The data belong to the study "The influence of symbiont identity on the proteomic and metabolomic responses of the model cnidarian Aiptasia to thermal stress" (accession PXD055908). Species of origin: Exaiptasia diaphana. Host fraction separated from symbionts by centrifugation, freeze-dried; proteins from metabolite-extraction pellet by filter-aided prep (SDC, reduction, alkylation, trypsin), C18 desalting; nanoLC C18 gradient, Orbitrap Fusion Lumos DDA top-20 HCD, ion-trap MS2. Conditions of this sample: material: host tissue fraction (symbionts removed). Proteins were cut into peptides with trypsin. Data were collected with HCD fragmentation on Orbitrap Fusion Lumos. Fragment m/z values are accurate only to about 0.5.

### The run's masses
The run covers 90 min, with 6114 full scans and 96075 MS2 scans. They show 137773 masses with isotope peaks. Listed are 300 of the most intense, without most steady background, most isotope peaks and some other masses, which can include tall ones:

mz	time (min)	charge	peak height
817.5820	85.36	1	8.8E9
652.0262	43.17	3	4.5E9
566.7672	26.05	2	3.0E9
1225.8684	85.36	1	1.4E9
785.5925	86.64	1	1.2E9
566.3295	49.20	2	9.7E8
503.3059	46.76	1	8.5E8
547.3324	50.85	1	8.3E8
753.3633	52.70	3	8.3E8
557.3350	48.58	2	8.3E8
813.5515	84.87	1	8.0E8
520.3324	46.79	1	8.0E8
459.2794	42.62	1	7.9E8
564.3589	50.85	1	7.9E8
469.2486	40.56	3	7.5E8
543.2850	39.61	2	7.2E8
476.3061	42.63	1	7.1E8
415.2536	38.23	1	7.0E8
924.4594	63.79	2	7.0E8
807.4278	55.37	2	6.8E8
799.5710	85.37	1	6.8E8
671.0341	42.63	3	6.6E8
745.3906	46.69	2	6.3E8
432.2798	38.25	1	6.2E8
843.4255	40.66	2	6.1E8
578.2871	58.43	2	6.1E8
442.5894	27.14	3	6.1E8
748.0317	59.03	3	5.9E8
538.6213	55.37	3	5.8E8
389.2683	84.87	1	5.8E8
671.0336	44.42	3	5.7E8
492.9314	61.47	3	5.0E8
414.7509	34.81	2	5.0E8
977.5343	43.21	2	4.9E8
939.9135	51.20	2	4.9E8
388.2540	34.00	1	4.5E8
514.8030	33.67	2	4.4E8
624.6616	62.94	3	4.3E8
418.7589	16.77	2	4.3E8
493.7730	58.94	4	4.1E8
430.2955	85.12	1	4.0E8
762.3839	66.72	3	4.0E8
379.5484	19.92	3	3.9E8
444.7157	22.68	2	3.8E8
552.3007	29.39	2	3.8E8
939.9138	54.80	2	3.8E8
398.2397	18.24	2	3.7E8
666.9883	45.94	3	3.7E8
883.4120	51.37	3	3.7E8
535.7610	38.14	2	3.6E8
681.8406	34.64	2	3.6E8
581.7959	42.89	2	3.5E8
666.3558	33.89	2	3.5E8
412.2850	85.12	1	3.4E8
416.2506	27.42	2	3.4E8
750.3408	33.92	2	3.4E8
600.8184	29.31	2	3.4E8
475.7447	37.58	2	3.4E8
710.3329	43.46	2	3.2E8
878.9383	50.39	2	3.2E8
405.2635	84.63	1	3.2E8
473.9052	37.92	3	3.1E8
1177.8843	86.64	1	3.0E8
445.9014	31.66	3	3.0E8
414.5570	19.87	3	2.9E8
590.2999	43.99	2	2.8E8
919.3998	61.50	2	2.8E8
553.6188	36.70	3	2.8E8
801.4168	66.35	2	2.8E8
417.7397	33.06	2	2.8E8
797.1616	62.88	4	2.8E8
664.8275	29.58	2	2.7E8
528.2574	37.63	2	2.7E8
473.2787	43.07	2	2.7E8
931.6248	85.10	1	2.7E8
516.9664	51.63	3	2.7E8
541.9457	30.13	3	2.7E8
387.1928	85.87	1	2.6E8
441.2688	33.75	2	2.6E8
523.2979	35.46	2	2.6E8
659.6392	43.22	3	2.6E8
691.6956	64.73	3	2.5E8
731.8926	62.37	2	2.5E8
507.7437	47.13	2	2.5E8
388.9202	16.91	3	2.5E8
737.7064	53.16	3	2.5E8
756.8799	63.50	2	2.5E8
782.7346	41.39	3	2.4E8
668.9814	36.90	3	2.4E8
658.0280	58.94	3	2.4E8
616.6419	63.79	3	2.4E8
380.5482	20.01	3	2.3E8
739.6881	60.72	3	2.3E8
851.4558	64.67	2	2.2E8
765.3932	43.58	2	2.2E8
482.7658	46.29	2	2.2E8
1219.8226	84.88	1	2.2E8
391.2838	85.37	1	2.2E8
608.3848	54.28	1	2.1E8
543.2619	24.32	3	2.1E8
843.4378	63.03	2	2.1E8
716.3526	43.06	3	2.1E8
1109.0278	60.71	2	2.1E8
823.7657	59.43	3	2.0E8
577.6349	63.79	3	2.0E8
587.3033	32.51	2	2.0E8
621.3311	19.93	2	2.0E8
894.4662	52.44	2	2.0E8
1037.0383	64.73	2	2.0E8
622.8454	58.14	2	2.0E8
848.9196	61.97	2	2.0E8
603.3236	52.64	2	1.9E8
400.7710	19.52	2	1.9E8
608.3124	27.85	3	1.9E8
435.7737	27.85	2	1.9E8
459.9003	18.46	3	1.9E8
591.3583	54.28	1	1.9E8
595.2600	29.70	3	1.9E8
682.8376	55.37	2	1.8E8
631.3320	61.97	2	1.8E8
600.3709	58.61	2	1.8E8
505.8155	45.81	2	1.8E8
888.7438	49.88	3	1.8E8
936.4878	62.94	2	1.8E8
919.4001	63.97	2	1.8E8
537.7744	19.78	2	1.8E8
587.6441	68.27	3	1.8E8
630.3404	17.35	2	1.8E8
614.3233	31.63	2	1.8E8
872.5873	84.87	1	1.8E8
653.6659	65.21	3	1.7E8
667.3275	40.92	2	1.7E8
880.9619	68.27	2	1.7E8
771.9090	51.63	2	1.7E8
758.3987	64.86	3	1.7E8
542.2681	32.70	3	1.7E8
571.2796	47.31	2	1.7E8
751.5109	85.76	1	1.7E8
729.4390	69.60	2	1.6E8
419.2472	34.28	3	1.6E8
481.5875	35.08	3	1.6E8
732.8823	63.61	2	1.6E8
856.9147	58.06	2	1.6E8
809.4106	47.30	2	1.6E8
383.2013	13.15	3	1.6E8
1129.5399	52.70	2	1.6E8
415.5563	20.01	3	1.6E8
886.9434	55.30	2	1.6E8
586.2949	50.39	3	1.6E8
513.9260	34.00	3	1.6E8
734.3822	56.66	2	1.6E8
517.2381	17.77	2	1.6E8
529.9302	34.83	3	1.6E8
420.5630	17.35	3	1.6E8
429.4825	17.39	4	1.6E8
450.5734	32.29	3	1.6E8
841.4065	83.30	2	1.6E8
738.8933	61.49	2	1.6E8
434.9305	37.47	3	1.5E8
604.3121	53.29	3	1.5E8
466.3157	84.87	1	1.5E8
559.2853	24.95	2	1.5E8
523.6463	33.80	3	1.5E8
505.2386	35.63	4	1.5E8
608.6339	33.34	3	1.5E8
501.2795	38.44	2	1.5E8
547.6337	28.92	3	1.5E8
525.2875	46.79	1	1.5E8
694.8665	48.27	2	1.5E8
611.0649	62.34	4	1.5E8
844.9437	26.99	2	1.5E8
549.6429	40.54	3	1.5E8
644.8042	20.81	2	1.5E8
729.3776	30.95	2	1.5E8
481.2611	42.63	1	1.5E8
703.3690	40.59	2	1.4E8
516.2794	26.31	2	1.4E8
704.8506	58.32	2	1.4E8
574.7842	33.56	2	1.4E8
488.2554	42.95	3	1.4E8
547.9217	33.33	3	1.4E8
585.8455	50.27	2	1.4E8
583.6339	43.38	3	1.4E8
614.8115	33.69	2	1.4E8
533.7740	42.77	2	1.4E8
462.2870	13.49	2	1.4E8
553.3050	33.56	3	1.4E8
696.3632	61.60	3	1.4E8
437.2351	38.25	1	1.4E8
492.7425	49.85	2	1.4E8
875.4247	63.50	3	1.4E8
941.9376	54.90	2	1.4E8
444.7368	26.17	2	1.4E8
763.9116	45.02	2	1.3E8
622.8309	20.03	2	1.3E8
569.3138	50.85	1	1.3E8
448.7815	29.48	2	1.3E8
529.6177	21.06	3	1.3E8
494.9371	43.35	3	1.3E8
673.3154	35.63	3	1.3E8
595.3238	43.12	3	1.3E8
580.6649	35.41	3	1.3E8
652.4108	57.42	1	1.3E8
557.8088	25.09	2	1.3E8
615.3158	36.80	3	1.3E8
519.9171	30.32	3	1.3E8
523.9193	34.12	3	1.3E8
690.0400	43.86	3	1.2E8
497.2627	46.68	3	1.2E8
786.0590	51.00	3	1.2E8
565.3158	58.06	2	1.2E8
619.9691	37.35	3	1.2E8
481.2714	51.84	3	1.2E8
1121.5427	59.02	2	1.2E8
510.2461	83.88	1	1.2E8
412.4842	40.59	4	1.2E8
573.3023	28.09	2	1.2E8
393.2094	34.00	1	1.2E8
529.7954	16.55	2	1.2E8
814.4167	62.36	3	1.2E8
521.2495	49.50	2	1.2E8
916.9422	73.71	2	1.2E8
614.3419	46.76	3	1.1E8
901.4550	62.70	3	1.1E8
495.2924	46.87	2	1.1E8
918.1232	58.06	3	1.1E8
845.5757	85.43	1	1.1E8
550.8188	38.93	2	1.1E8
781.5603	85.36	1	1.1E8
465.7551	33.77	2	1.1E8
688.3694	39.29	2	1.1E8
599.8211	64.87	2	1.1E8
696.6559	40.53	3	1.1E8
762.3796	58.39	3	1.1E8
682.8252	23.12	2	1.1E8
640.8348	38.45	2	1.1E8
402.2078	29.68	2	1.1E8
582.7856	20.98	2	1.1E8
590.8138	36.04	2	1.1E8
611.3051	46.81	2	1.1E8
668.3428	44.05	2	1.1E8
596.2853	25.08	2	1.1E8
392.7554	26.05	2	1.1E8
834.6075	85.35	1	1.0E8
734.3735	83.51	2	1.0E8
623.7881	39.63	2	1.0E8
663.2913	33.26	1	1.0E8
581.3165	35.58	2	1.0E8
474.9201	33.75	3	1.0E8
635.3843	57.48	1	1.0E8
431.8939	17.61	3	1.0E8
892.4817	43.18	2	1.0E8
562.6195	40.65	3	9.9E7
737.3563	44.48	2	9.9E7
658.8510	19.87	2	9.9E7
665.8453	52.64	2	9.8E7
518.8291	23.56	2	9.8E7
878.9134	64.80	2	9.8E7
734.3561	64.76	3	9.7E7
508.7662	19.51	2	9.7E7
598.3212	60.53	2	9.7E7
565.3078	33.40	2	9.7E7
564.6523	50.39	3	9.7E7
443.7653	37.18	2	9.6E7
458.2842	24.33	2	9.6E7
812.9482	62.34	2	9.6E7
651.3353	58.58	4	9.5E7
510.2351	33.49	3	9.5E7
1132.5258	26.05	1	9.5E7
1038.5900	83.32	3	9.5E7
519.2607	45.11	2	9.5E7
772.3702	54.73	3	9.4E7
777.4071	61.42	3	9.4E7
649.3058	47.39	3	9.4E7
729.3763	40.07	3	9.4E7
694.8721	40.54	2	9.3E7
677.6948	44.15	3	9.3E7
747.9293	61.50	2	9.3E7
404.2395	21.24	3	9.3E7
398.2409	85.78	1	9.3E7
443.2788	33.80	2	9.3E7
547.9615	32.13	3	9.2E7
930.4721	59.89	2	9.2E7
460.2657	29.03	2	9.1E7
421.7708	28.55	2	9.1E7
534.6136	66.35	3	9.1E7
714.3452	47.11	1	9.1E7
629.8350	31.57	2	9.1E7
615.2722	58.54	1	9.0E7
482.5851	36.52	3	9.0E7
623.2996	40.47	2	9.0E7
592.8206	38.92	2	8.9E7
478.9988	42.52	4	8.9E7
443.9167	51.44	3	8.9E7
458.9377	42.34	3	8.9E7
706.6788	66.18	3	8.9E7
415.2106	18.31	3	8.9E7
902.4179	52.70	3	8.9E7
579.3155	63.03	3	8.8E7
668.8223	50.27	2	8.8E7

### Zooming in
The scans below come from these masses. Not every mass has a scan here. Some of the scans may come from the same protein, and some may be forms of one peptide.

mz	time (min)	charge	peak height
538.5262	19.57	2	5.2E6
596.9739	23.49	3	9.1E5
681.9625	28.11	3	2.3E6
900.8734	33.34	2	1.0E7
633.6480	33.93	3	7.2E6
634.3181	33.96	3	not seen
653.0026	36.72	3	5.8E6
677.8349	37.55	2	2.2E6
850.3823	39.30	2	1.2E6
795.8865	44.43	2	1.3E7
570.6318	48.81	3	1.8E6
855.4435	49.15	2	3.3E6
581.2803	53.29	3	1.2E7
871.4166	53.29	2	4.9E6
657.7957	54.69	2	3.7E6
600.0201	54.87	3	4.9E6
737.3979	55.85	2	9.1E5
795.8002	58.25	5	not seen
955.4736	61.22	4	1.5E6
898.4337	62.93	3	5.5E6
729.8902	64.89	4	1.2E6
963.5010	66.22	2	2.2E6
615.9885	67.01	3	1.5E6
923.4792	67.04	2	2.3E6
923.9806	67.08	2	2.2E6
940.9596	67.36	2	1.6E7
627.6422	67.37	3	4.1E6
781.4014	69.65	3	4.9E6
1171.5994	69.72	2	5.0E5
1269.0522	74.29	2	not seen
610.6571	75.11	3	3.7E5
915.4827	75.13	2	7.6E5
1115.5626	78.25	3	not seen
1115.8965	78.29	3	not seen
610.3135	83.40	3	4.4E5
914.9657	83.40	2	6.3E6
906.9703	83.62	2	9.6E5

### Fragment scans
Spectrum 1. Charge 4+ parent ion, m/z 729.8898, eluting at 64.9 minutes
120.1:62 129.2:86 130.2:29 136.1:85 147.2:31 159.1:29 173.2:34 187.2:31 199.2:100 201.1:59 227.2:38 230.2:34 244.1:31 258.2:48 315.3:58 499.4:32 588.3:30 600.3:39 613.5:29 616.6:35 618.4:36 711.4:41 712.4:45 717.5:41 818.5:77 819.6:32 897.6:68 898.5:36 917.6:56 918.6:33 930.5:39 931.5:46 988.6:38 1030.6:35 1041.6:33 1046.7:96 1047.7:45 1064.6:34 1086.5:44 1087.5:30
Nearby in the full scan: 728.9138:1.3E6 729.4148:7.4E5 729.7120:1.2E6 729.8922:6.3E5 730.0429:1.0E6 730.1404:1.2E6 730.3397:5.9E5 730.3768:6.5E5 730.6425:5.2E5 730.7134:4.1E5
Peak assignments:
147.2 → y1 +K
1046.7 → y9
588.3 → y10++ +K
227.2 → b2 +II
129.2 → y1-H2O
199.2 → a2
120.1 → imm(F)
136.1 → imm(Y)
1047.7 → y9 iso1
Suggested sequence: IIYGKDFSAEDLNEFKPIVYSNILK (prob. 90%)
From: Uncharacterized protein (A0A913Y4T4)

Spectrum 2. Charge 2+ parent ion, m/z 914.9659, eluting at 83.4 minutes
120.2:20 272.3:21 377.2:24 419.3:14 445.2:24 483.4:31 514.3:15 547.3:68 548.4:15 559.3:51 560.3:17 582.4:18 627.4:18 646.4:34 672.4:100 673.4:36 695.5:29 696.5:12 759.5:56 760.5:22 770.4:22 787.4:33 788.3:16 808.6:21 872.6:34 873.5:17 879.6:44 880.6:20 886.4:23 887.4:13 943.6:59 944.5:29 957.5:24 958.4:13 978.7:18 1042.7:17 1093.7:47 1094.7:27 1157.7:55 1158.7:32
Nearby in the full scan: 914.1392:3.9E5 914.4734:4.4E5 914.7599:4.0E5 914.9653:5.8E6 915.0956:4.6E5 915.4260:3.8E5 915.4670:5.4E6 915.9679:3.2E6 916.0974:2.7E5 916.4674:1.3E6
Peak assignments:
272.3 → y2 +PR
419.3 → y3 +M[+15.9949]
547.3 → y5 +GA
646.4 → y6 +V
759.5 → y7 +L
872.6 → y8 +I
943.6 → y9 +A
1042.7 → y10 +V
1157.7 → y11 +D
445.2 → b4
559.3 → b5 +N
672.4 → b6 +I
787.4 → b7 +D
886.4 → b8 +V
957.5 → b9 +A
770.4 → b7-NH3
120.2 → imm(F)
548.4 → y5 iso1
560.3 → b5 iso1
673.4 → b6 iso1
760.5 → y7 iso1
788.3 → b7 iso1
873.5 → y8 iso1
887.4 → b8 iso1
944.5 → y9 iso1
958.4 → b9 iso1
1158.7 → y11 iso1
Suggested sequence: [-17.0265]-QAFDNIDVAILVGAM[+15.9949]PR (prob. 99%)
From: Malate dehydrogenase (A0A913XKD0)

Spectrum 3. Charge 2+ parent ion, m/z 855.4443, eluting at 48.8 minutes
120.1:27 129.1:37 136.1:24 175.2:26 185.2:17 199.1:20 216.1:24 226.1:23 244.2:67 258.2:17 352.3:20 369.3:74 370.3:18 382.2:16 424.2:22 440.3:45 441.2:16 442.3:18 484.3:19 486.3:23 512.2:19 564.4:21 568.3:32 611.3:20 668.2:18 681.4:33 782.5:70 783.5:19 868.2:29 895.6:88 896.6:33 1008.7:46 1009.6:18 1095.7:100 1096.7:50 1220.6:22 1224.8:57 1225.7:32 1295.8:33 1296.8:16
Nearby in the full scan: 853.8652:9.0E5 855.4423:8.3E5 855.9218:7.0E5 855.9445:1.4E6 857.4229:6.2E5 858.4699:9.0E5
Peak assignments:
175.2 → y1 +R
369.3 → y3 +PP
440.3 → y4 +A
568.3 → y5 +Q
681.4 → y6 +L
782.5 → y7 +T
895.6 → y8 +L
1008.7 → y9 +I
1095.7 → y10 +S
1224.8 → y11 +E
1295.8 → y12 +A
244.2 → b2 +NE
486.3 → b5 +GNA
352.3 → y3-NH3
226.1 → b2-H2O
216.1 → a2
370.3 → y3 iso1
441.2 → y4 iso1
783.5 → y7 iso1
896.6 → y8 iso1
1009.6 → y9 iso1
1096.7 → y10 iso1
1225.7 → y11 iso1
1296.8 → y12 iso1
Suggested sequence: NEGNAESILTLQAPPR (prob. 99%)
From: Uncharacterized protein (A0A913Y4T4)

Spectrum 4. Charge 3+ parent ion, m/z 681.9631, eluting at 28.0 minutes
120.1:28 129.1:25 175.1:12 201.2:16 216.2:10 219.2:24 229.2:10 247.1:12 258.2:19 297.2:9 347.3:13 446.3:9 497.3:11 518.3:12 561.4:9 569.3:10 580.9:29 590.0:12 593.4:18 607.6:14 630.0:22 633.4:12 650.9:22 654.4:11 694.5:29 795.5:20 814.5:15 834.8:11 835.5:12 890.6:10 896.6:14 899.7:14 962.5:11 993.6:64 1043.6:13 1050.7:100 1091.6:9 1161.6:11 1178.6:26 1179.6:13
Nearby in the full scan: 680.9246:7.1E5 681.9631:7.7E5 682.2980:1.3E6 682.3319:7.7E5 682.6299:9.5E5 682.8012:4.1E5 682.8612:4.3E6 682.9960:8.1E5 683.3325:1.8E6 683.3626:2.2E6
Peak assignments:
175.1 → y1 +R
518.3 → y4 +QKS
633.4 → y5 +D
962.5 → y8 +EEA
1091.6 → y9 +E
1178.6 → y10 +S
590.0 → y10++
834.8 → y14++
899.7 → y15++ +E
247.1 → b2 +VF
593.4 → b5 +EGC[+57.0215]
580.9 → y10-H2O++
890.6 → y15-H2O++
229.2 → b2-H2O
219.2 → a2
120.1 → imm(F)
1179.6 → y10 iso1
Suggested sequence: VFEGC[+57.0215]C[+57.0215]LSEEEADQKSR (prob. 99%)
From: Uncharacterized protein (A0A913Y4T4)

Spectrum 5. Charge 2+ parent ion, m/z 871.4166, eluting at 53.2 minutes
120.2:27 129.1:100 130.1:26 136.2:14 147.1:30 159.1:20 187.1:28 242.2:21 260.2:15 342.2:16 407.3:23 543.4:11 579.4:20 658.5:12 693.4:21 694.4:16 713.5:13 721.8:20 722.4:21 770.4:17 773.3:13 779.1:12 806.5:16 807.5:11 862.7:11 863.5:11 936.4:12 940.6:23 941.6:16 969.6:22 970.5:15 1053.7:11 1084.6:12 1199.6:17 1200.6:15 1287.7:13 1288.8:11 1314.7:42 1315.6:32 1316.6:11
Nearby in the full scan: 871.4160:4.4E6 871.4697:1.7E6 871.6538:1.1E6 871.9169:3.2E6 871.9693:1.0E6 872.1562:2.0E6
Peak assignments:
147.1 → y1 +K
260.2 → y2 +I
407.3 → y3 +F
579.4 → y5 +GD
693.4 → y6 +N
806.5 → y7 +L
969.6 → y8 +Y
1084.6 → y9 +D
1199.6 → y10 +D
1314.7 → y11 +D
187.1 → b2 +DA
543.4 → b5 +LKD
658.5 → b6 +D
773.3 → b7 +D
936.4 → b8 +Y
129.1 → y1-H2O
242.2 → y2-H2O
159.1 → a2
862.7 → precursor-H2O++
120.2 → imm(F)
136.2 → imm(Y)
807.5 → y7 iso1
970.5 → y8 iso1
1200.6 → y10 iso1
1315.6 → y11 iso1
Suggested sequence: DALKDDDYLNGDFIK (prob. 99%)
From: Malate dehydrogenase (A0A913XKD0)

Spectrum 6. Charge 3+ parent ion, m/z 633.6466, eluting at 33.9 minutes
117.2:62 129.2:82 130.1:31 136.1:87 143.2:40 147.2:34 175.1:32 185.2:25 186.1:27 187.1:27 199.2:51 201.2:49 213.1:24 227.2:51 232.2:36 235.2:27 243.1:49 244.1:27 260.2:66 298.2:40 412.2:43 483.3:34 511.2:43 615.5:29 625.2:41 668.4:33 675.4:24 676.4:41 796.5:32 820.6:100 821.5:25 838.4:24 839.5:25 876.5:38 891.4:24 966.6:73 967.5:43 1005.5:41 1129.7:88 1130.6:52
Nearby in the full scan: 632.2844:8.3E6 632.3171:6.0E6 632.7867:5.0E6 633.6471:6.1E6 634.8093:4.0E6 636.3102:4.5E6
Peak assignments:
147.2 → y1 +K
668.4 → y5
796.5 → y6 +Q
966.6 → y8 +GI
1129.7 → y9 +Y
820.6 → y14++
260.2 → b2 +VC[+57.0215]
129.2 → y1-H2O
232.2 → a2
891.4 → y15-H2O++ or y7-H2O
136.1 → imm(Y)
967.5 → y8 iso1
1130.6 → y9 iso1
Suggested sequence: VC[+57.0215]PEANVYGIQTEYKK (prob. 90%)
From: Metalloendopeptidase (A0A913Y8U3)

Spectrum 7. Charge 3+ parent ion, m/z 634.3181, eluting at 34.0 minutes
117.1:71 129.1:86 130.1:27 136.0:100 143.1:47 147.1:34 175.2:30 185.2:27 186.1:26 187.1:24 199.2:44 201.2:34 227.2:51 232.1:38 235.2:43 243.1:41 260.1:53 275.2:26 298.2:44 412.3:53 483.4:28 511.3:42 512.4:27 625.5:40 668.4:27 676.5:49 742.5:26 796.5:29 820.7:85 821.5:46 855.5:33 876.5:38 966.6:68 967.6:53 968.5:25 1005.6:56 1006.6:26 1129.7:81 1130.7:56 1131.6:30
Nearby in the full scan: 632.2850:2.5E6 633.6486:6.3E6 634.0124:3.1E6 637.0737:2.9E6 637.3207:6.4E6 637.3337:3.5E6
Peak assignments:
147.1 → y1 +K
275.2 → y2 +K
668.4 → y5 +TEY
796.5 → y6 +Q
966.6 → y8 +GI
1129.7 → y9 +Y
820.7 → y14++
260.1 → b2 +VC[+57.0215]
129.1 → y1-H2O
232.1 → a2
742.5 → a7
136.0 → imm(Y)
967.6 → y8 iso1
1130.7 → y9 iso1
Suggested sequence: VC[+57.0215]PEANVYGIQTEYKK via the M+2 peak (prob. 90%)
From: Metalloendopeptidase (A0A913Y8U3)

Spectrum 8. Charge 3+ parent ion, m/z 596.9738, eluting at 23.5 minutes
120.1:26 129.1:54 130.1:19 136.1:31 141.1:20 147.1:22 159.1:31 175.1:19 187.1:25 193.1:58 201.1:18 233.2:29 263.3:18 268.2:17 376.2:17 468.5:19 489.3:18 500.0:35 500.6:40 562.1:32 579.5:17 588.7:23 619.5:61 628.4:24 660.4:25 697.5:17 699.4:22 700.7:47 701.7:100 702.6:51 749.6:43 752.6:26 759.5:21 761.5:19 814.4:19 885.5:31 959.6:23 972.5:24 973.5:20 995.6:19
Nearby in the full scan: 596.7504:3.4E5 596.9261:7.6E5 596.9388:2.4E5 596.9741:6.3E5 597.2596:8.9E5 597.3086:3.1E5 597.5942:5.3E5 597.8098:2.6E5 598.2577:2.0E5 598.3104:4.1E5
Peak assignments:
175.1 → y1 +R
660.4 → y6
759.5 → y7 +V
959.6 → y9 +AE
701.7 → y14++
468.5 → y14+++
752.6 → y15++ +T
187.1 → b2 +VS
268.2 → b3-H2O
697.5 → b8-H2O
159.1 → a2
Suggested sequence: VSVTPSSGDAEVSVNGKR (prob. 90%)
From: Afadin (A0A913X0V0)

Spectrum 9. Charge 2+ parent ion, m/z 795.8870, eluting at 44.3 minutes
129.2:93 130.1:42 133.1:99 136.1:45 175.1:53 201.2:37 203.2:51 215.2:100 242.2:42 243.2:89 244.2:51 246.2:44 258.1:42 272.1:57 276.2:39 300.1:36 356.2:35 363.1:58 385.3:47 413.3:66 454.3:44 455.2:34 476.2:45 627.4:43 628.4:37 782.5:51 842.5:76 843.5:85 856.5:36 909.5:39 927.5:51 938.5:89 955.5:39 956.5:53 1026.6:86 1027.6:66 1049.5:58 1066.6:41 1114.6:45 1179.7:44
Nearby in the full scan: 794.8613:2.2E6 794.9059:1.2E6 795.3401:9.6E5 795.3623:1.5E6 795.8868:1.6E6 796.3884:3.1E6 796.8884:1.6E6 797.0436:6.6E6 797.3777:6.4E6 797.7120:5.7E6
Peak assignments:
203.2 → y2 +LA
363.1 → y3 +C[+57.0215]
243.2 → b2 +EL
356.2 → b3 +L
856.5 → b7
927.5 → b8 +A
1026.6 → b9 +V
909.5 → b8-H2O
215.2 → a2
1027.6 → b9 iso1
Suggested sequence: ELLQEKDAVSDC[+57.0215]LA (prob. 99%)
From: Malate dehydrogenase (A0A913XKD0)

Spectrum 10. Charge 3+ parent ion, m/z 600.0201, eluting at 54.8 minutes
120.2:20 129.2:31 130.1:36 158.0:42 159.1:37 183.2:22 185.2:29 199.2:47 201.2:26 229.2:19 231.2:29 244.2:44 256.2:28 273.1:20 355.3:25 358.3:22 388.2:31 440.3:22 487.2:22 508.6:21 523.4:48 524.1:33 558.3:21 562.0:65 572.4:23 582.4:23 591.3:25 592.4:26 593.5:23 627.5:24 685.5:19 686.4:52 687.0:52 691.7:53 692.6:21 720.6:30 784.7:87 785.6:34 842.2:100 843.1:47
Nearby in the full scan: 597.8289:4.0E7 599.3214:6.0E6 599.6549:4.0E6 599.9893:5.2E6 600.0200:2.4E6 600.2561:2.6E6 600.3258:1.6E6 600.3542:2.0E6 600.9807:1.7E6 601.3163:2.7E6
Peak assignments:
592.4 → y5
720.6 → y6 +K
388.2 → y10+++
686.4 → y12++ +PI
129.2 → y1-H2O
572.4 → y10-H2O++
199.2 → a2
Suggested sequence: LISIPINDIVKPGYQK (prob. 90%)
From: DnaJ homolog subfamily B member 13 (A0A913XY83)

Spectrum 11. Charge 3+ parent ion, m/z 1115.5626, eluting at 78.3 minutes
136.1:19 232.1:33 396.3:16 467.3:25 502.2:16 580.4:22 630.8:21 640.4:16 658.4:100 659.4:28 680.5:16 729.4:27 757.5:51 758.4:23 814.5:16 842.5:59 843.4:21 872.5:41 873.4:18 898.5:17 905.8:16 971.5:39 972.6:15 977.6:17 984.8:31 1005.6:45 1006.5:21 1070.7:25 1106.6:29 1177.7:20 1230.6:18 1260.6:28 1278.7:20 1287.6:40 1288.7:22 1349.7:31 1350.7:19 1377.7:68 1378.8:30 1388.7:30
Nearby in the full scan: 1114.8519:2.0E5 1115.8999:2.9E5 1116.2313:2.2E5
Peak assignments:
232.1 → y2 +GR
658.4 → y6
757.5 → y7 +V
872.5 → y8 +D
971.5 → y9 +V
1070.7 → y10 +V
1230.6 → y11 +C[+57.0215]
1287.6 → y12 +G
1388.7 → y13 +T
984.8 → y19++
502.2 → b4
729.4 → b6 +NL
842.5 → b7 +I
1005.6 → b8 +Y
1106.6 → b9 +T
1177.7 → b10 +A
1278.7 → b11 +T
1377.7 → b12 +V
580.4 → b10-H2O++
1260.6 → b11-H2O
977.6 → a8
1349.7 → a12
136.1 → imm(Y)
659.4 → y6 iso1
758.4 → y7 iso1
843.4 → b7 iso1
873.4 → y8 iso1
972.6 → y9 iso1
1006.5 → b8 iso1
1288.7 → y12 iso1
1378.8 → b12 iso1
Suggested sequence: RDDDNLIYTATVPLGQALTGC[+57.0215]VVDVPTLDGR (prob. 99%)
From: DnaJ homolog subfamily B member 13 (A0A913XY83)

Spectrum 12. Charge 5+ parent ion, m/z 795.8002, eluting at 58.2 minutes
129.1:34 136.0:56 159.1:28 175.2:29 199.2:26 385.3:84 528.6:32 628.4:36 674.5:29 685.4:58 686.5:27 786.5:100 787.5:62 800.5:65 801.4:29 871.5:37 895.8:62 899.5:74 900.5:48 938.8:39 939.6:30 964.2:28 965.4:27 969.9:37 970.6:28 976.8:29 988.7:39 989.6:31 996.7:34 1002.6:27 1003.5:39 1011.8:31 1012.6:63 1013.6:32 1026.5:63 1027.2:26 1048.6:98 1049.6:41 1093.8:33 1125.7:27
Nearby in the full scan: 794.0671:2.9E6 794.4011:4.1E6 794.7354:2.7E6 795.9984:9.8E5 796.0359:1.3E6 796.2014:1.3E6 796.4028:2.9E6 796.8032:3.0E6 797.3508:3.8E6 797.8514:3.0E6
Peak assignments:
175.2 → y1 +R
385.3 → y3 +PI
628.4 → y6 +GSV
685.4 → y7 +G
800.5 → y8 +D
970.6 → y10 +AV
895.8 → y18++
976.8 → y19++ +Y
988.7 → y28+++
1125.7 → b10
1093.8 → b19++
969.9 → b26+++
1002.6 → b27+++ +V
786.5 → b7 or y23+++
871.5 → b23+++ or a8
899.5 → b8 or y9
1026.5 → y29+++ or b28+++
136.0 → imm(Y)
159.1 → imm(W)
686.5 → y7 iso1
801.4 → y8 iso1
Suggested sequence: RVDDVSNIIIWGNHSSTQYPDVNHGTVAVDGGSVPIR (prob. 90%)
From: Malate dehydrogenase (A0A913XKD0)

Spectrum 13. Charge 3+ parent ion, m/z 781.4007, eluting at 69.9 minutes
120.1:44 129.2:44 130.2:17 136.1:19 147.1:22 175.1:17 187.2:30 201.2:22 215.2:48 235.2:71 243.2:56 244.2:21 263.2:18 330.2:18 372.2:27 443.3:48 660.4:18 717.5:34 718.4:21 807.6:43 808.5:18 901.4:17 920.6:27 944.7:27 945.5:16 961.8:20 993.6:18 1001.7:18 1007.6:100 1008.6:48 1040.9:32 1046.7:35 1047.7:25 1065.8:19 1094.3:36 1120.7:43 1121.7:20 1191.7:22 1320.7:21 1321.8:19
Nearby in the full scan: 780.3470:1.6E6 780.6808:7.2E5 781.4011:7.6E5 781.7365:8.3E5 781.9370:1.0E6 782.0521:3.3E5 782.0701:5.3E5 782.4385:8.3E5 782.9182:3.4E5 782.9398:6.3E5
Peak assignments:
147.1 → y1 +K
187.2 → y3++ +IL
1046.7 → y9
961.8 → y16++
1040.9 → y18++ +SA
263.2 → b2 +DF
129.2 → y1-H2O
243.2 → y2-NH3
235.2 → a2
120.1 → imm(F)
136.1 → imm(Y)
1047.7 → y9 iso1
Suggested sequence: DFSAEDLNEFKPIVYSNILK (prob. 90%)
From: Uncharacterized protein (A0A913Y4T4)

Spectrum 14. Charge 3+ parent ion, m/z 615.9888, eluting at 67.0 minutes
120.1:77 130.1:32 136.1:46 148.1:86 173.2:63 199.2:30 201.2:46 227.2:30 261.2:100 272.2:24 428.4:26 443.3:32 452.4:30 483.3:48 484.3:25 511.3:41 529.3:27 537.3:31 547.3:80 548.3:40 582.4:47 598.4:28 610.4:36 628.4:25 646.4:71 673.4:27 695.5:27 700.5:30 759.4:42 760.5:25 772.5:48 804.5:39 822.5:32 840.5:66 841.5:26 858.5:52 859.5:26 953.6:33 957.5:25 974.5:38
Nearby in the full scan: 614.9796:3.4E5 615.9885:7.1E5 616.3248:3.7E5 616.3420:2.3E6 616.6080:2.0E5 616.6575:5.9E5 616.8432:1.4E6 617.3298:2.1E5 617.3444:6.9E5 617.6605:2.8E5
Compared with scan 2, this peptide measures about 17.03 Da heavier. Recurring here: that scan's y2, y5, y6 and y7. Moved by the same mass: that scan's b7 to 804.5, b9 to 974.5.
Peak assignments:
272.2 → y2 +PR
547.3 → y5 +GAM[+15.9949]
646.4 → y6 +V
759.4 → y7 +L
804.5 → b7
452.4 → b8++ +V
974.5 → b9 +A
529.3 → y5-H2O
628.4 → y6-H2O
443.3 → b8-H2O++
957.5 → b9-NH3
610.4 → precursor-H2O+++
120.1 → imm(F)
760.5 → y7 iso1
Suggested sequence: QAFDNIDVAILVGAM[+15.9949]PR (prob. 90%)
From: Malate dehydrogenase (A0A913XKD0)

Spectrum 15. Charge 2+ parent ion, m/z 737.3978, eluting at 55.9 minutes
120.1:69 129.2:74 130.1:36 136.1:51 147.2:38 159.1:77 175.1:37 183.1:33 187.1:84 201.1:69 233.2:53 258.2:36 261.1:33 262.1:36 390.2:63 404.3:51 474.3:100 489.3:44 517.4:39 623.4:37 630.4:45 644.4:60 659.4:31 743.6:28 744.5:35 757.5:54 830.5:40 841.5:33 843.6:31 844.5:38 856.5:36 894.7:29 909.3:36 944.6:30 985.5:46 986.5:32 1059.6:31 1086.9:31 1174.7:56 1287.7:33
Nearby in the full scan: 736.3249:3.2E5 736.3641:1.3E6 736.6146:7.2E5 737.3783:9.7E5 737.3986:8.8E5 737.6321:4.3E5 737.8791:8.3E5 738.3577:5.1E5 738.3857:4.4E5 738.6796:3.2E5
Peak assignments:
175.1 → y1 +R
404.3 → y4 +AGT
517.4 → y5 +I
630.4 → y6 +L
743.6 → y7 +L
830.5 → y8 +S
944.6 → y9 +N
1059.6 → y10 +D
1174.7 → y11 +D
1287.7 → y12 +L
187.1 → b2 +SV
644.4 → b6
844.5 → b8 +SL
159.1 → a2
Suggested sequence: SVLDDNSLLIAGTR (prob. 99%)
From: Ig-like domain-containing protein (A0A913XDK3)

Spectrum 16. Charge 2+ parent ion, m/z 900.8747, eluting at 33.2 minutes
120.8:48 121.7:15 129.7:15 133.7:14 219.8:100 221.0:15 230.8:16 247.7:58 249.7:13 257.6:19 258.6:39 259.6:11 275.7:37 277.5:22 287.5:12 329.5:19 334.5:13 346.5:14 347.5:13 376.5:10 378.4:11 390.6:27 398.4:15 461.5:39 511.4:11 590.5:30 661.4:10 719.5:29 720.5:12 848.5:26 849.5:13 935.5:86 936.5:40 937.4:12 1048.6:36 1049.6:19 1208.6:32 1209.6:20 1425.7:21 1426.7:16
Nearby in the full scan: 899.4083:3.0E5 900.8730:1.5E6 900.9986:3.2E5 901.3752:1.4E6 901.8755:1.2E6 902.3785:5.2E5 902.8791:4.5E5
Compared with scan 4, this peptide measures about 243.13 Da lighter. Shifted by that mass: that scan's y8 to 719.5 (y6 here), y9 to 848.5 (y7 here), y10 to 935.5 (y8 here).
Peak assignments:
461.5 → y4
590.5 → y5 +E
719.5 → y6 +E
848.5 → y7 +E
935.5 → y8 +S
1048.6 → y9 +L
1208.6 → y10 +C[+57.0215]
1425.7 → y12 +GC[+57.0215]
376.5 → b3 +VFE
720.5 → y6 iso1
849.5 → y7 iso1
936.5 → y8 iso1
1049.6 → y9 iso1
1209.6 → y10 iso1
1426.7 → y12 iso1
Suggested sequence: VFEGC[+57.0215]C[+57.0215]LSEEEADQK (prob. 99%)
From: Uncharacterized protein (A0A913Y4T4)

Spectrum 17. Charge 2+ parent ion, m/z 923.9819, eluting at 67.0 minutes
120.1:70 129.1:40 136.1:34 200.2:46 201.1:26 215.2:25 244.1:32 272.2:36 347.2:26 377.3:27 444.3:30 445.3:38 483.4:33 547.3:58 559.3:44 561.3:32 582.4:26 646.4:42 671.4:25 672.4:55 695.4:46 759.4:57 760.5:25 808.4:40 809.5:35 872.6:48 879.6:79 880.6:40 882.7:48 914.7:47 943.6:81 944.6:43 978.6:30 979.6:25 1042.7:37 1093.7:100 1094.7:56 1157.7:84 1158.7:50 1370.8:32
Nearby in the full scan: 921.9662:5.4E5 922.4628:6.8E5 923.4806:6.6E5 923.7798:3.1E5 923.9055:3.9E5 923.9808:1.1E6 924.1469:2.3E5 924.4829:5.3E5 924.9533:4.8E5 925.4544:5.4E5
Peak assignments:
272.2 → y2 +PR
547.3 → y5 +GAM[+15.9949]
646.4 → y6 +V
759.4 → y7 +L
872.6 → y8 +I
943.6 → y9 +A
1042.7 → y10 +V
1157.7 → y11 +D
200.2 → b2 +QA
347.2 → b3 +F
444.3 → b4-H2O
559.3 → b5-NH3
671.4 → b6-H2O
672.4 → b6-NH3
914.7 → precursor-H2O++
120.1 → imm(F)
760.5 → y7 iso1
944.6 → y9 iso1
1158.7 → y11 iso1
Suggested sequence: QAFDNIDVAILVGAM[+15.9949]PR via the M+1 peak (prob. 99%)
From: Malate dehydrogenase (A0A913XKD0)

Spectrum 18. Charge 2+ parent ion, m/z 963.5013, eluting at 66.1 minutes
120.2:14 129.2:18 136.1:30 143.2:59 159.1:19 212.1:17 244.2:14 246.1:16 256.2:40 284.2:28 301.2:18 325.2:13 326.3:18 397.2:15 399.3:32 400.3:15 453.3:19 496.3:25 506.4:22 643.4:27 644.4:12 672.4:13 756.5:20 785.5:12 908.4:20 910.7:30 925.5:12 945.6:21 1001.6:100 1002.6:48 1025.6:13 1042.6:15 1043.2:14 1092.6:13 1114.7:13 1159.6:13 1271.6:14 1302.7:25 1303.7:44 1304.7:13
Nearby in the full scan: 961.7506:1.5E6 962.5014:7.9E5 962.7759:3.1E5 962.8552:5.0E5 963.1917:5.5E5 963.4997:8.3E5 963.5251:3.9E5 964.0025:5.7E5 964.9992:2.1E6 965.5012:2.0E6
Peak assignments:
246.1 → y2 +VK
506.4 → y4 +FI
1001.6 → y9
1114.7 → y10 +I
925.5 → b9
129.2 → y1-H2O
284.2 → b3-H2O
908.4 → b9-NH3
1303.7 → b13-H2O
159.1 → a2
120.2 → imm(F)
1002.6 → y9 iso1
1304.7 → b13-H2O iso1
Suggested sequence: EGDQGPNNIPADIVFIVK (prob. 60%)
From: DnaJ homolog subfamily B member 13 (A0A913XY83), if the peptide is right

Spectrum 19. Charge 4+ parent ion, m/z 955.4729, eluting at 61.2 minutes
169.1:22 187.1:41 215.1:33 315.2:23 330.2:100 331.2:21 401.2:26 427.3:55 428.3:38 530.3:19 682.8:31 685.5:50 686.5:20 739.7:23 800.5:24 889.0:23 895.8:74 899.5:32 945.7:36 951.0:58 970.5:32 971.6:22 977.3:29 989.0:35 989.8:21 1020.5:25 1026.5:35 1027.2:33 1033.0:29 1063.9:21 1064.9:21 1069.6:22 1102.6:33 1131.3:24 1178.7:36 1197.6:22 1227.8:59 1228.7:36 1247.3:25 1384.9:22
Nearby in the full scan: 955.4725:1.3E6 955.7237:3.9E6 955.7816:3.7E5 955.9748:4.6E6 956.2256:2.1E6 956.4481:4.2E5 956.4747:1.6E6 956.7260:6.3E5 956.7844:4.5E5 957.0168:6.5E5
Against scan 12, the neutral mass is about 156.10 Da lighter. The peaks in common include scan 12's y7, y8, y10, y18++ and y19++.
Peak assignments:
315.2 → y6++
685.5 → y7 +G
800.5 → y8 +D
899.5 → y9 +V
970.5 → y10 +A
1069.6 → y11 +V
1227.8 → y13 +GT
682.8 → y14++ +H
895.8 → y18++
977.3 → y19++ +Y
1178.7 → y23++
1247.3 → y24++ +H
889.0 → y26+++ +GN
1026.5 → y29+++ +IIW
1131.3 → y32+++ +SNI
215.1 → b2 +VD
330.2 → b3 +D
187.1 → a2
1063.9 → b19++ or y30+++
686.5 → y7 iso1
971.6 → y10 iso1
1228.7 → y13 iso1
Suggested sequence: VDDVSNIIIWGNHSSTQYPDVNHGTVAVDGGSVPIR (prob. 99%)
From: Malate dehydrogenase (A0A913XKD0)

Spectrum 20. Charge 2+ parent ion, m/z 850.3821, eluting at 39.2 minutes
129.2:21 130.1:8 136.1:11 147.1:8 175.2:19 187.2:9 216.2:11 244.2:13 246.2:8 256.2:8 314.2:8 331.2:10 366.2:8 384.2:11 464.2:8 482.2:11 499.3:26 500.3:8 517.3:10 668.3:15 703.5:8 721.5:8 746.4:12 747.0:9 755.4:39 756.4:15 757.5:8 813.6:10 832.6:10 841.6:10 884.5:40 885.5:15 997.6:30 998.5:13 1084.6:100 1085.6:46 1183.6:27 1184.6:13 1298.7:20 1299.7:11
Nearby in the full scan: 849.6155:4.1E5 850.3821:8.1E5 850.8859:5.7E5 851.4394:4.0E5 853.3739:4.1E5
Peak assignments:
175.2 → y1 +R
668.3 → y5
755.4 → y6 +S
884.5 → y7 +E
997.6 → y8 +L
1084.6 → y9 +S
1183.6 → y10 +V
1298.7 → y11 +D
187.2 → b2 +EG
517.3 → b5 +SQD
256.2 → b3-H2O
384.2 → b4-H2O
499.3 → b5-H2O
246.2 → a3
841.6 → precursor-H2O++
136.1 → imm(Y)
756.4 → y6 iso1
885.5 → y7 iso1
998.5 → y8 iso1
1085.6 → y9 iso1
1184.6 → y10 iso1
1299.7 → y11 iso1
Suggested sequence: EGSQDVSLESGC[+57.0215]YIR (prob. 99%)
From: Metalloendopeptidase (A0A913Y8U3)

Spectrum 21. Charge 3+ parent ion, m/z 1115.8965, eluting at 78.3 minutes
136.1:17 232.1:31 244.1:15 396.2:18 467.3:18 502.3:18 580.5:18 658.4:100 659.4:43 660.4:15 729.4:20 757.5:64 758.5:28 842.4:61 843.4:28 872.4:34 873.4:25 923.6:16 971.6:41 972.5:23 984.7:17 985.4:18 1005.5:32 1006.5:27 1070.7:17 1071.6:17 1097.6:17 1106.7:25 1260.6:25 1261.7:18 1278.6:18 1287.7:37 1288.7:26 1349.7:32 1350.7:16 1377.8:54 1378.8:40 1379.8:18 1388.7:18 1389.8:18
Peak assignments:
232.1 → y2 +GR
658.4 → y6
757.5 → y7 +V
872.4 → y8 +D
971.6 → y9 +V
1070.7 → y10 +V
1287.7 → y12 +GC[+57.0215]
1388.7 → y13 +T
984.7 → y19++
502.3 → b4
729.4 → b6 +NL
842.4 → b7 +I
1005.5 → b8 +Y
1106.7 → b9 +T
1278.6 → b11 +AT
1377.8 → b12 +V
580.5 → b10-H2O++
1260.6 → b11-H2O
244.1 → a2
1349.7 → a12
136.1 → imm(Y)
659.4 → y6 iso1
758.5 → y7 iso1
843.4 → b7 iso1
972.5 → y9 iso1
1288.7 → y12 iso1
1378.8 → b12 iso1
1389.8 → y13 iso1
Suggested sequence: RDDDNLIYTATVPLGQALTGC[+57.0215]VVDVPTLDGR via the M+1 peak (prob. 99%)
From: DnaJ homolog subfamily B member 13 (A0A913XY83)

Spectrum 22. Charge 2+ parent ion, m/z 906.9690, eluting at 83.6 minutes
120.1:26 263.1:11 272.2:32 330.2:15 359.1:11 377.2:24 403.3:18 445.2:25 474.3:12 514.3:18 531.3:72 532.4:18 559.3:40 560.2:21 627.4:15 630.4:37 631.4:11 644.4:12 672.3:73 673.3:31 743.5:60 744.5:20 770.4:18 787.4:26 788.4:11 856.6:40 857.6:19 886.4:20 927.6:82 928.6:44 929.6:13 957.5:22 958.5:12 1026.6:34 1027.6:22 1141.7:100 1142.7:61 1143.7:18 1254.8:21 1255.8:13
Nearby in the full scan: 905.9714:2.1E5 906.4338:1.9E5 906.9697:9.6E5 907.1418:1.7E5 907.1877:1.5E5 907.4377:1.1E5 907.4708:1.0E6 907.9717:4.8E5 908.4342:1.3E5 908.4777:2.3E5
Against scan 2, this peptide measures about 15.99 Da lighter. The peaks in common include that scan's b4, b5, b6, b7, b8, b9 and y2. Moved by the same mass: scan 2's y3 to 403.3, y5 to 531.3, y6 to 630.4, y7 to 743.5, y8 to 856.6.
Peak assignments:
272.2 → y2 +PR
403.3 → y3 +M
474.3 → y4 +A
531.3 → y5 +G
630.4 → y6 +V
743.5 → y7 +L
856.6 → y8 +I
927.6 → y9 +A
1026.6 → y10 +V
1141.7 → y11 +D
1254.8 → y12 +I
330.2 → b3 +[-17.0265]-QAF
445.2 → b4 +D
559.3 → b5 +N
672.3 → b6 +I
787.4 → b7 +D
886.4 → b8 +V
957.5 → b9 +A
514.3 → y5-NH3
770.4 → b7-NH3
644.4 → a6
120.1 → imm(F)
532.4 → y5 iso1
631.4 → y6 iso1
673.3 → b6 iso1
744.5 → y7 iso1
788.4 → b7 iso1
857.6 → y8 iso1
928.6 → y9 iso1
958.5 → b9 iso1
1027.6 → y10 iso1
1142.7 → y11 iso1
1255.8 → y12 iso1
Suggested sequence: [-17.0265]-QAFDNIDVAILVGAMPR (prob. 99%)
From: Malate dehydrogenase (A0A913XKD0)

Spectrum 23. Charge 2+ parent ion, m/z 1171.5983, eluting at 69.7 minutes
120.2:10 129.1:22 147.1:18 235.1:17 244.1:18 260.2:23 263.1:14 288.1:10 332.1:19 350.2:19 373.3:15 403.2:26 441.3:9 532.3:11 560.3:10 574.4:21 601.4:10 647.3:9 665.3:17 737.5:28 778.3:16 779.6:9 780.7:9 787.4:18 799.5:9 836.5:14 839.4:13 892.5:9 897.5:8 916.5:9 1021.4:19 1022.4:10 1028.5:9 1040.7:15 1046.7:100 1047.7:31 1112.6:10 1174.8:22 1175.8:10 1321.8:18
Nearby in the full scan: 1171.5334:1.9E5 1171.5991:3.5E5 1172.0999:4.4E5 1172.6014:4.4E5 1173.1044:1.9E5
The same neutral mass as scan 13, at another charge and at about the same time. Recurring here: scan 13's b2, y1, y9 and y18++.
Peak assignments:
147.1 → y1 +K
260.2 → y2 +L
373.3 → y3 +I
574.4 → y5 +SN
737.5 → y6 +Y
836.5 → y7 +V
1046.7 → y9 +PI
1174.8 → y10 +K
1321.8 → y11 +F
839.4 → y14++ +LNE
1040.7 → y18++
263.1 → b2 +DF
350.2 → b3 +S
665.3 → b6 +AED
778.3 → b7 +L
892.5 → b8 +N
1021.4 → b9 +E
129.1 → y1-H2O
1028.5 → y9-H2O
332.1 → b3-H2O
403.2 → b4-H2O
532.3 → b5-H2O
647.3 → b6-H2O
235.1 → a2
120.2 → imm(F)
1022.4 → b9 iso1
1047.7 → y9 iso1
1175.8 → y10 iso1
Suggested sequence: DFSAEDLNEFKPIVYSNILK (prob. 99%)
From: Uncharacterized protein (A0A913Y4T4)

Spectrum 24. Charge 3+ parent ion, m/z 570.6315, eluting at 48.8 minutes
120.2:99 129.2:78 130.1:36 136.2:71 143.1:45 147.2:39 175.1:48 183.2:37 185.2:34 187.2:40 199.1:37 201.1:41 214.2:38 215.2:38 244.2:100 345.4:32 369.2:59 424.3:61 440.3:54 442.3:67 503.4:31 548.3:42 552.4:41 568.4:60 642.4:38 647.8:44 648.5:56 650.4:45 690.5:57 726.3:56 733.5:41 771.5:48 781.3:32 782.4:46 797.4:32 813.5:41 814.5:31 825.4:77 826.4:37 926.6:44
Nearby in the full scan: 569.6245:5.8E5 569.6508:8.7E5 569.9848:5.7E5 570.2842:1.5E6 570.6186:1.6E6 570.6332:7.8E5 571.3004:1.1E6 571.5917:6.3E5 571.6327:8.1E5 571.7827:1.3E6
Same neutral mass as scan 3, in a different charge state and at about the same time. Shared peaks include that scan's b2, y1, y3, y4, y5 and y7.
Peak assignments:
175.1 → y1 +R
369.2 → y3 +PP
440.3 → y4 +A
568.4 → y5 +Q
782.4 → y7 +TL
548.3 → y10++ +SIL
648.5 → y12++ +AE
244.2 → b2 +NE
Suggested sequence: NEGNAESILTLQAPPR (prob. 99%)
From: Uncharacterized protein (A0A913Y4T4)

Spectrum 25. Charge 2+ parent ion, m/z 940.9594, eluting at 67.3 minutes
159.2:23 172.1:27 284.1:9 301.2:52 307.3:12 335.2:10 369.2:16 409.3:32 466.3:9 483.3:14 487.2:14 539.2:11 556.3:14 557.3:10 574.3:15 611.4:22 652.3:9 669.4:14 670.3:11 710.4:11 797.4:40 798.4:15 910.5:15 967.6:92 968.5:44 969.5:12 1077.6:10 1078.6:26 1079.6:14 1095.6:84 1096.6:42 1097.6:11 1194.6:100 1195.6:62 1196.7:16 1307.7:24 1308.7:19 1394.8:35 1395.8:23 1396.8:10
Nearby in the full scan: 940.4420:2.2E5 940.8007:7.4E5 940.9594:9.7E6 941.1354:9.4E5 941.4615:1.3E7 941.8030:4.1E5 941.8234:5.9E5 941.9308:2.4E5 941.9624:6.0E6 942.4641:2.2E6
Peak assignments:
409.3 → y3 +FSR
611.4 → y5 +SD
710.4 → y6 +V
797.4 → y7 +S
910.5 → y8 +L
967.6 → y9 +G
1095.6 → y10 +Q
1194.6 → y11 +V
1307.7 → y12 +I
1394.8 → y13 +S
172.1 → b2 +NG
301.2 → b3 +E
487.2 → b4 +W
574.3 → b5 +S
1077.6 → y10-H2O
1078.6 → y10-NH3
284.1 → b3-NH3
556.3 → b5-H2O
669.4 → b6-H2O
159.2 → imm(W)
798.4 → y7 iso1
968.5 → y9 iso1
1079.6 → y10-NH3 iso1
1096.6 → y10 iso1
1195.6 → y11 iso1
1308.7 → y12 iso1
1395.8 → y13 iso1
Suggested sequence: NGEWSIVQGLSVSDFSR (prob. 99%)
From: Malate dehydrogenase (A0A913XKD0)

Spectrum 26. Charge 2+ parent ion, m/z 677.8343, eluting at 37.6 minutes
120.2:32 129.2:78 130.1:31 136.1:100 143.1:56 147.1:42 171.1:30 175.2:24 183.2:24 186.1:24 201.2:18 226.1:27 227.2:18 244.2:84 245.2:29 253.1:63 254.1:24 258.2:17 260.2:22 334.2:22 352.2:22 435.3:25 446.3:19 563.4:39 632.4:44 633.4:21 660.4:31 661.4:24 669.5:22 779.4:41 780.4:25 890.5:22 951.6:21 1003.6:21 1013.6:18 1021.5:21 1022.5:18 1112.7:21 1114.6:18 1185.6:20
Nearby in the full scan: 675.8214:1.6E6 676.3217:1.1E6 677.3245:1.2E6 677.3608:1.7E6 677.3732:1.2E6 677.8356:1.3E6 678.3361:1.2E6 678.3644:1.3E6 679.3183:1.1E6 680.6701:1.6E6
Peak assignments:
147.1 → y1 +K
260.2 → y2 +L
446.3 → y4 +EG
632.4 → y6 +GE
779.4 → y7 +F
1021.5 → y9 +NQ
171.1 → b2 +AV
334.2 → b3 +Y
780.4 → b7
129.2 → y1-H2O
890.5 → y8-NH3
143.1 → a2
120.2 → imm(F)
136.1 → imm(Y)
633.4 → y6 iso1
1022.5 → y9 iso1
Suggested sequence: AVYNQFGEEGLK (prob. 99%)
From: DnaJ homolog subfamily B member 13 (A0A913XY83)

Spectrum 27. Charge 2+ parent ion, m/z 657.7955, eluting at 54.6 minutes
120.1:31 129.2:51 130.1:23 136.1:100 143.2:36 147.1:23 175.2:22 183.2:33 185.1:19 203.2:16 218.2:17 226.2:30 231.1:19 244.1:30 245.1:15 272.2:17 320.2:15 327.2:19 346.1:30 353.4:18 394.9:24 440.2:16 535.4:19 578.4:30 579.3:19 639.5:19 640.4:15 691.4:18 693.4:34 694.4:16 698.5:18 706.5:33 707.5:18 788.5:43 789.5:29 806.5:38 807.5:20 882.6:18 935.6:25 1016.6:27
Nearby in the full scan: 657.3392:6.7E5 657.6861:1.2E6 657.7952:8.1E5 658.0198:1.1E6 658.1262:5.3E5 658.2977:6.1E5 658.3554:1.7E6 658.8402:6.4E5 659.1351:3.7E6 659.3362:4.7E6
Compared with scan 5, the neutral mass is about 427.24 Da lighter. Shared peaks include that scan's y1, y5, y6 and y7. Shifted by that mass: that scan's b6 to 231.1 (b2 here), b7 to 346.1 (b3 here).
Peak assignments:
147.1 → y1 +K
579.3 → y5
693.4 → y6 +N
806.5 → y7 +L
231.1 → b2 +DD
346.1 → b3 +D
129.2 → y1-H2O
394.9 → y7-H2O++
203.2 → a2
120.1 → imm(F)
136.1 → imm(Y)
694.4 → y6 iso1
807.5 → y7 iso1
Suggested sequence: DDDYLNGDFIK (prob. 95%)
From: Malate dehydrogenase (A0A913XKD0)

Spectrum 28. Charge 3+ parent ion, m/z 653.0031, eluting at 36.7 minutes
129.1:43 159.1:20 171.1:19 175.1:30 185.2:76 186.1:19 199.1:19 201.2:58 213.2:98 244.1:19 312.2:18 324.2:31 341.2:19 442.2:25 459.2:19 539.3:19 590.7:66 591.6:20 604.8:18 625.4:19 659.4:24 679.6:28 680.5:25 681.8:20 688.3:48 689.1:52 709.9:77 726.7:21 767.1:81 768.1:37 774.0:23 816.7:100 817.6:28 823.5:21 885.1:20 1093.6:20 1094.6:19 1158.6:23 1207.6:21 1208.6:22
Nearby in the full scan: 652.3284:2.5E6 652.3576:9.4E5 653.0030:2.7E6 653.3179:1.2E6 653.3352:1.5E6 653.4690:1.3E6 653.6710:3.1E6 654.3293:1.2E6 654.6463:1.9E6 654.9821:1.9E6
Peak assignments:
341.2 → y2 +H[+57.0215]K
171.1 → y2++
442.2 → y3 +T
1093.6 → y8
1207.6 → y9 +N
688.3 → y11++ +PA
774.0 → y13++ +GN
823.5 → y14++ +V
213.2 → b2 +VL
312.2 → b3 +V
129.1 → y1-H2O
324.2 → y2-NH3
185.2 → a2
679.6 → b7 or y11-H2O++
Suggested sequence: VLVVGNPANTNC[+57.0215]YITH[+57.0215]K (prob. 75%)
From: Malate dehydrogenase (A0A913XKD0), if the peptide is right

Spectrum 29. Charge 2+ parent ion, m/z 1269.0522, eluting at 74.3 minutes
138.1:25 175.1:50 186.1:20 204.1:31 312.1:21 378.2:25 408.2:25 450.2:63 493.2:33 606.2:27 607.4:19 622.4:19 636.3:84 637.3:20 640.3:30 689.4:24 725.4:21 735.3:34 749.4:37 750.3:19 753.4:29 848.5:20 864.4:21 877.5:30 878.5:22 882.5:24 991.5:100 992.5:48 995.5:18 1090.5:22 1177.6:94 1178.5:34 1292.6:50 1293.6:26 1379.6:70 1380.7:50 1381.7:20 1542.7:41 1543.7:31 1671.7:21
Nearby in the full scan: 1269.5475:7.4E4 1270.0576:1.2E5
Peak assignments:
175.1 → y1 +R
450.2 → y3 +C[+57.0215]D
636.3 → y4 +W
749.4 → y5 +L
877.5 → y6 +Q
991.5 → y7 +N
1090.5 → y8 +V
1177.6 → y9 +S
1292.6 → y10 +D
1379.6 → y11 +S
1542.7 → y12 +Y
1671.7 → y13 +E
606.2 → b5
753.4 → b6 +F
995.5 → b8 +LE
312.1 → b3-H2O
735.3 → b6-H2O
848.5 → b7-H2O
725.4 → a6
637.3 → y4 iso1
750.3 → y5 iso1
992.5 → y7 iso1
1178.5 → y9 iso1
1293.6 → y10 iso1
1380.7 → y11 iso1
1543.7 → y12 iso1
Suggested sequence: IDTEM[+15.9949]FLEYSDSVNQLWC[+57.0215]DR (prob. 99%)
From: Uncharacterized protein (A0A913Y4T4)

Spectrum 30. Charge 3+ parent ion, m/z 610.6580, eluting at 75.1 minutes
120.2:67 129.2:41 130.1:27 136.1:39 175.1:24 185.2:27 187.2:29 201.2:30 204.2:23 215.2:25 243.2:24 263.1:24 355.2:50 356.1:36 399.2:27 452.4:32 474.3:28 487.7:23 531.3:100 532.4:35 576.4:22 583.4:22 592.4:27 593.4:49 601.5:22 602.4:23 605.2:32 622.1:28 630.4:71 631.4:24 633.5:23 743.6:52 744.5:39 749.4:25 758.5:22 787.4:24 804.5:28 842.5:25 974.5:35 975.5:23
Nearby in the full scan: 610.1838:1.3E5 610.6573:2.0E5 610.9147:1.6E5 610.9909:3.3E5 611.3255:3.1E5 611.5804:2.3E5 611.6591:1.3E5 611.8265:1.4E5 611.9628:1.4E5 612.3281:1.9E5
Relative to scan 14, the neutral mass is about 15.99 Da lighter. The peaks in common include scan 14's b7, b8++ and b9. Shifted by that mass: scan 14's y5 to 531.3, y6 to 630.4, y7 to 743.6.
Peak assignments:
175.1 → y1 +R
474.3 → y4 +AMP
531.3 → y5 +G
630.4 → y6 +V
743.6 → y7 +L
576.4 → b5
804.5 → b7 +ID
452.4 → b8++ +V
974.5 → b9 +A
487.7 → b9++
842.5 → y16-H2O++
787.4 → b7-NH3
120.2 → imm(F)
532.4 → y5 iso1
631.4 → y6 iso1
975.5 → b9 iso1
Suggested sequence: QAFDNIDVAILVGAMPR (prob. 99%)
From: Malate dehydrogenase (A0A913XKD0)

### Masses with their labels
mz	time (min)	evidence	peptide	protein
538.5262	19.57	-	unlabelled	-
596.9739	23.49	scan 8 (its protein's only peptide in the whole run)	VSVTPSSGDAEVSVNGKR	Afadin (A0A913X0V0) (rests on one peptide)
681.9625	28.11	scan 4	VFEGC[+57.0215]C[+57.0215]LSEEEADQKSR	Uncharacterized protein (A0A913Y4T4)
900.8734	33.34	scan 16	VFEGC[+57.0215]C[+57.0215]LSEEEADQK	Uncharacterized protein (A0A913Y4T4)
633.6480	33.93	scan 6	VC[+57.0215]PEANVYGIQTEYKK	Metalloendopeptidase (A0A913Y8U3)
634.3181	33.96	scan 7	VC[+57.0215]PEANVYGIQTEYKK via the M+2 peak	Metalloendopeptidase (A0A913Y8U3)
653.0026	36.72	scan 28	VLVVGNPANTNC[+57.0215]YITH[+57.0215]K (uncertain)	Malate dehydrogenase (A0A913XKD0), if the peptide is right
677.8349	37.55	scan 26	AVYNQFGEEGLK	DnaJ homolog subfamily B member 13 (A0A913XY83)
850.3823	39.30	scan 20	EGSQDVSLESGC[+57.0215]YIR	Metalloendopeptidase (A0A913Y8U3)
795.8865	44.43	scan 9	ELLQEKDAVSDC[+57.0215]LA	Malate dehydrogenase (A0A913XKD0)
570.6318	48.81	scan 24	NEGNAESILTLQAPPR	Uncharacterized protein (A0A913Y4T4)
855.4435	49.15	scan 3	NEGNAESILTLQAPPR	Uncharacterized protein (A0A913Y4T4)
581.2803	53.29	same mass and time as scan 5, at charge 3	DALKDDDYLNGDFIK	Malate dehydrogenase (A0A913XKD0)
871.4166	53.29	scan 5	DALKDDDYLNGDFIK	Malate dehydrogenase (A0A913XKD0)
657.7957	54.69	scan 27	DDDYLNGDFIK	Malate dehydrogenase (A0A913XKD0)
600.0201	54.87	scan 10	LISIPINDIVKPGYQK	DnaJ homolog subfamily B member 13 (A0A913XY83)
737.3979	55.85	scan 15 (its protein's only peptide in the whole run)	SVLDDNSLLIAGTR	Ig-like domain-containing protein (A0A913XDK3) (rests on one peptide)
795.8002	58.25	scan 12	RVDDVSNIIIWGNHSSTQYPDVNHGTVAVDGGSVPIR	Malate dehydrogenase (A0A913XKD0)
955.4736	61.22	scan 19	VDDVSNIIIWGNHSSTQYPDVNHGTVAVDGGSVPIR	Malate dehydrogenase (A0A913XKD0)
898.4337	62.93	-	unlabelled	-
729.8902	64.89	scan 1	IIYGKDFSAEDLNEFKPIVYSNILK	Uncharacterized protein (A0A913Y4T4)
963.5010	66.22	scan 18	EGDQGPNNIPADIVFIVK (uncertain)	DnaJ homolog subfamily B member 13 (A0A913XY83), if the peptide is right
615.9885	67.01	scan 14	QAFDNIDVAILVGAM[+15.9949]PR	Malate dehydrogenase (A0A913XKD0)
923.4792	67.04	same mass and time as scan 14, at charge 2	QAFDNIDVAILVGAM[+15.9949]PR	Malate dehydrogenase (A0A913XKD0)
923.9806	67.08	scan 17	QAFDNIDVAILVGAM[+15.9949]PR via the M+1 peak	Malate dehydrogenase (A0A913XKD0)
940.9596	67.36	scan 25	NGEWSIVQGLSVSDFSR	Malate dehydrogenase (A0A913XKD0)
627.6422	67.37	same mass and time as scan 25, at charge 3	NGEWSIVQGLSVSDFSR	Malate dehydrogenase (A0A913XKD0)
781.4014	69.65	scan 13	DFSAEDLNEFKPIVYSNILK	Uncharacterized protein (A0A913Y4T4)
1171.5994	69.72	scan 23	DFSAEDLNEFKPIVYSNILK	Uncharacterized protein (A0A913Y4T4)
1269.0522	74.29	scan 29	IDTEM[+15.9949]FLEYSDSVNQLWC[+57.0215]DR	Uncharacterized protein (A0A913Y4T4)
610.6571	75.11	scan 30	QAFDNIDVAILVGAMPR	Malate dehydrogenase (A0A913XKD0)
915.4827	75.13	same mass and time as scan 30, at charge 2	QAFDNIDVAILVGAMPR	Malate dehydrogenase (A0A913XKD0)
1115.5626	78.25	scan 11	RDDDNLIYTATVPLGQALTGC[+57.0215]VVDVPTLDGR	DnaJ homolog subfamily B member 13 (A0A913XY83)
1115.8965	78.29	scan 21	RDDDNLIYTATVPLGQALTGC[+57.0215]VVDVPTLDGR via the M+1 peak	DnaJ homolog subfamily B member 13 (A0A913XY83)
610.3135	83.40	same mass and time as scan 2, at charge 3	[-17.0265]-QAFDNIDVAILVGAM[+15.9949]PR	Malate dehydrogenase (A0A913XKD0)
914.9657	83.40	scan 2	[-17.0265]-QAFDNIDVAILVGAM[+15.9949]PR	Malate dehydrogenase (A0A913XKD0)
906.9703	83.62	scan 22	[-17.0265]-QAFDNIDVAILVGAMPR	Malate dehydrogenase (A0A913XKD0)

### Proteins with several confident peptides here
- Scans 1, 3, 4, 13, 16, 23, 24 and 29: 6 peptides of Uncharacterized protein (A0A913Y4T4). These scans cover residues 2-18, 58-82 and 103-138 of its 358 residues.
- Scans 2, 5, 9, 12, 14, 17, 19, 22, 25, 27 and 30: 7 peptides of Malate dehydrogenase (A0A913XKD0). These scans cover residues 76-92, 174-225, 294-310 and 319-332 of its 332 residues. Scan 28 may belong here too.
- Scans 6, 7 and 20: 2 peptides of Metalloendopeptidase (A0A913Y8U3). These scans cover residues 173-187 and 329-344 of its 825 residues.
- Scans 10, 11, 21 and 26: 3 peptides of DnaJ homolog subfamily B member 13 (A0A913XY83). These scans cover residues 62-73 and 219-265 of its 309 residues. Scan 18 may belong here too.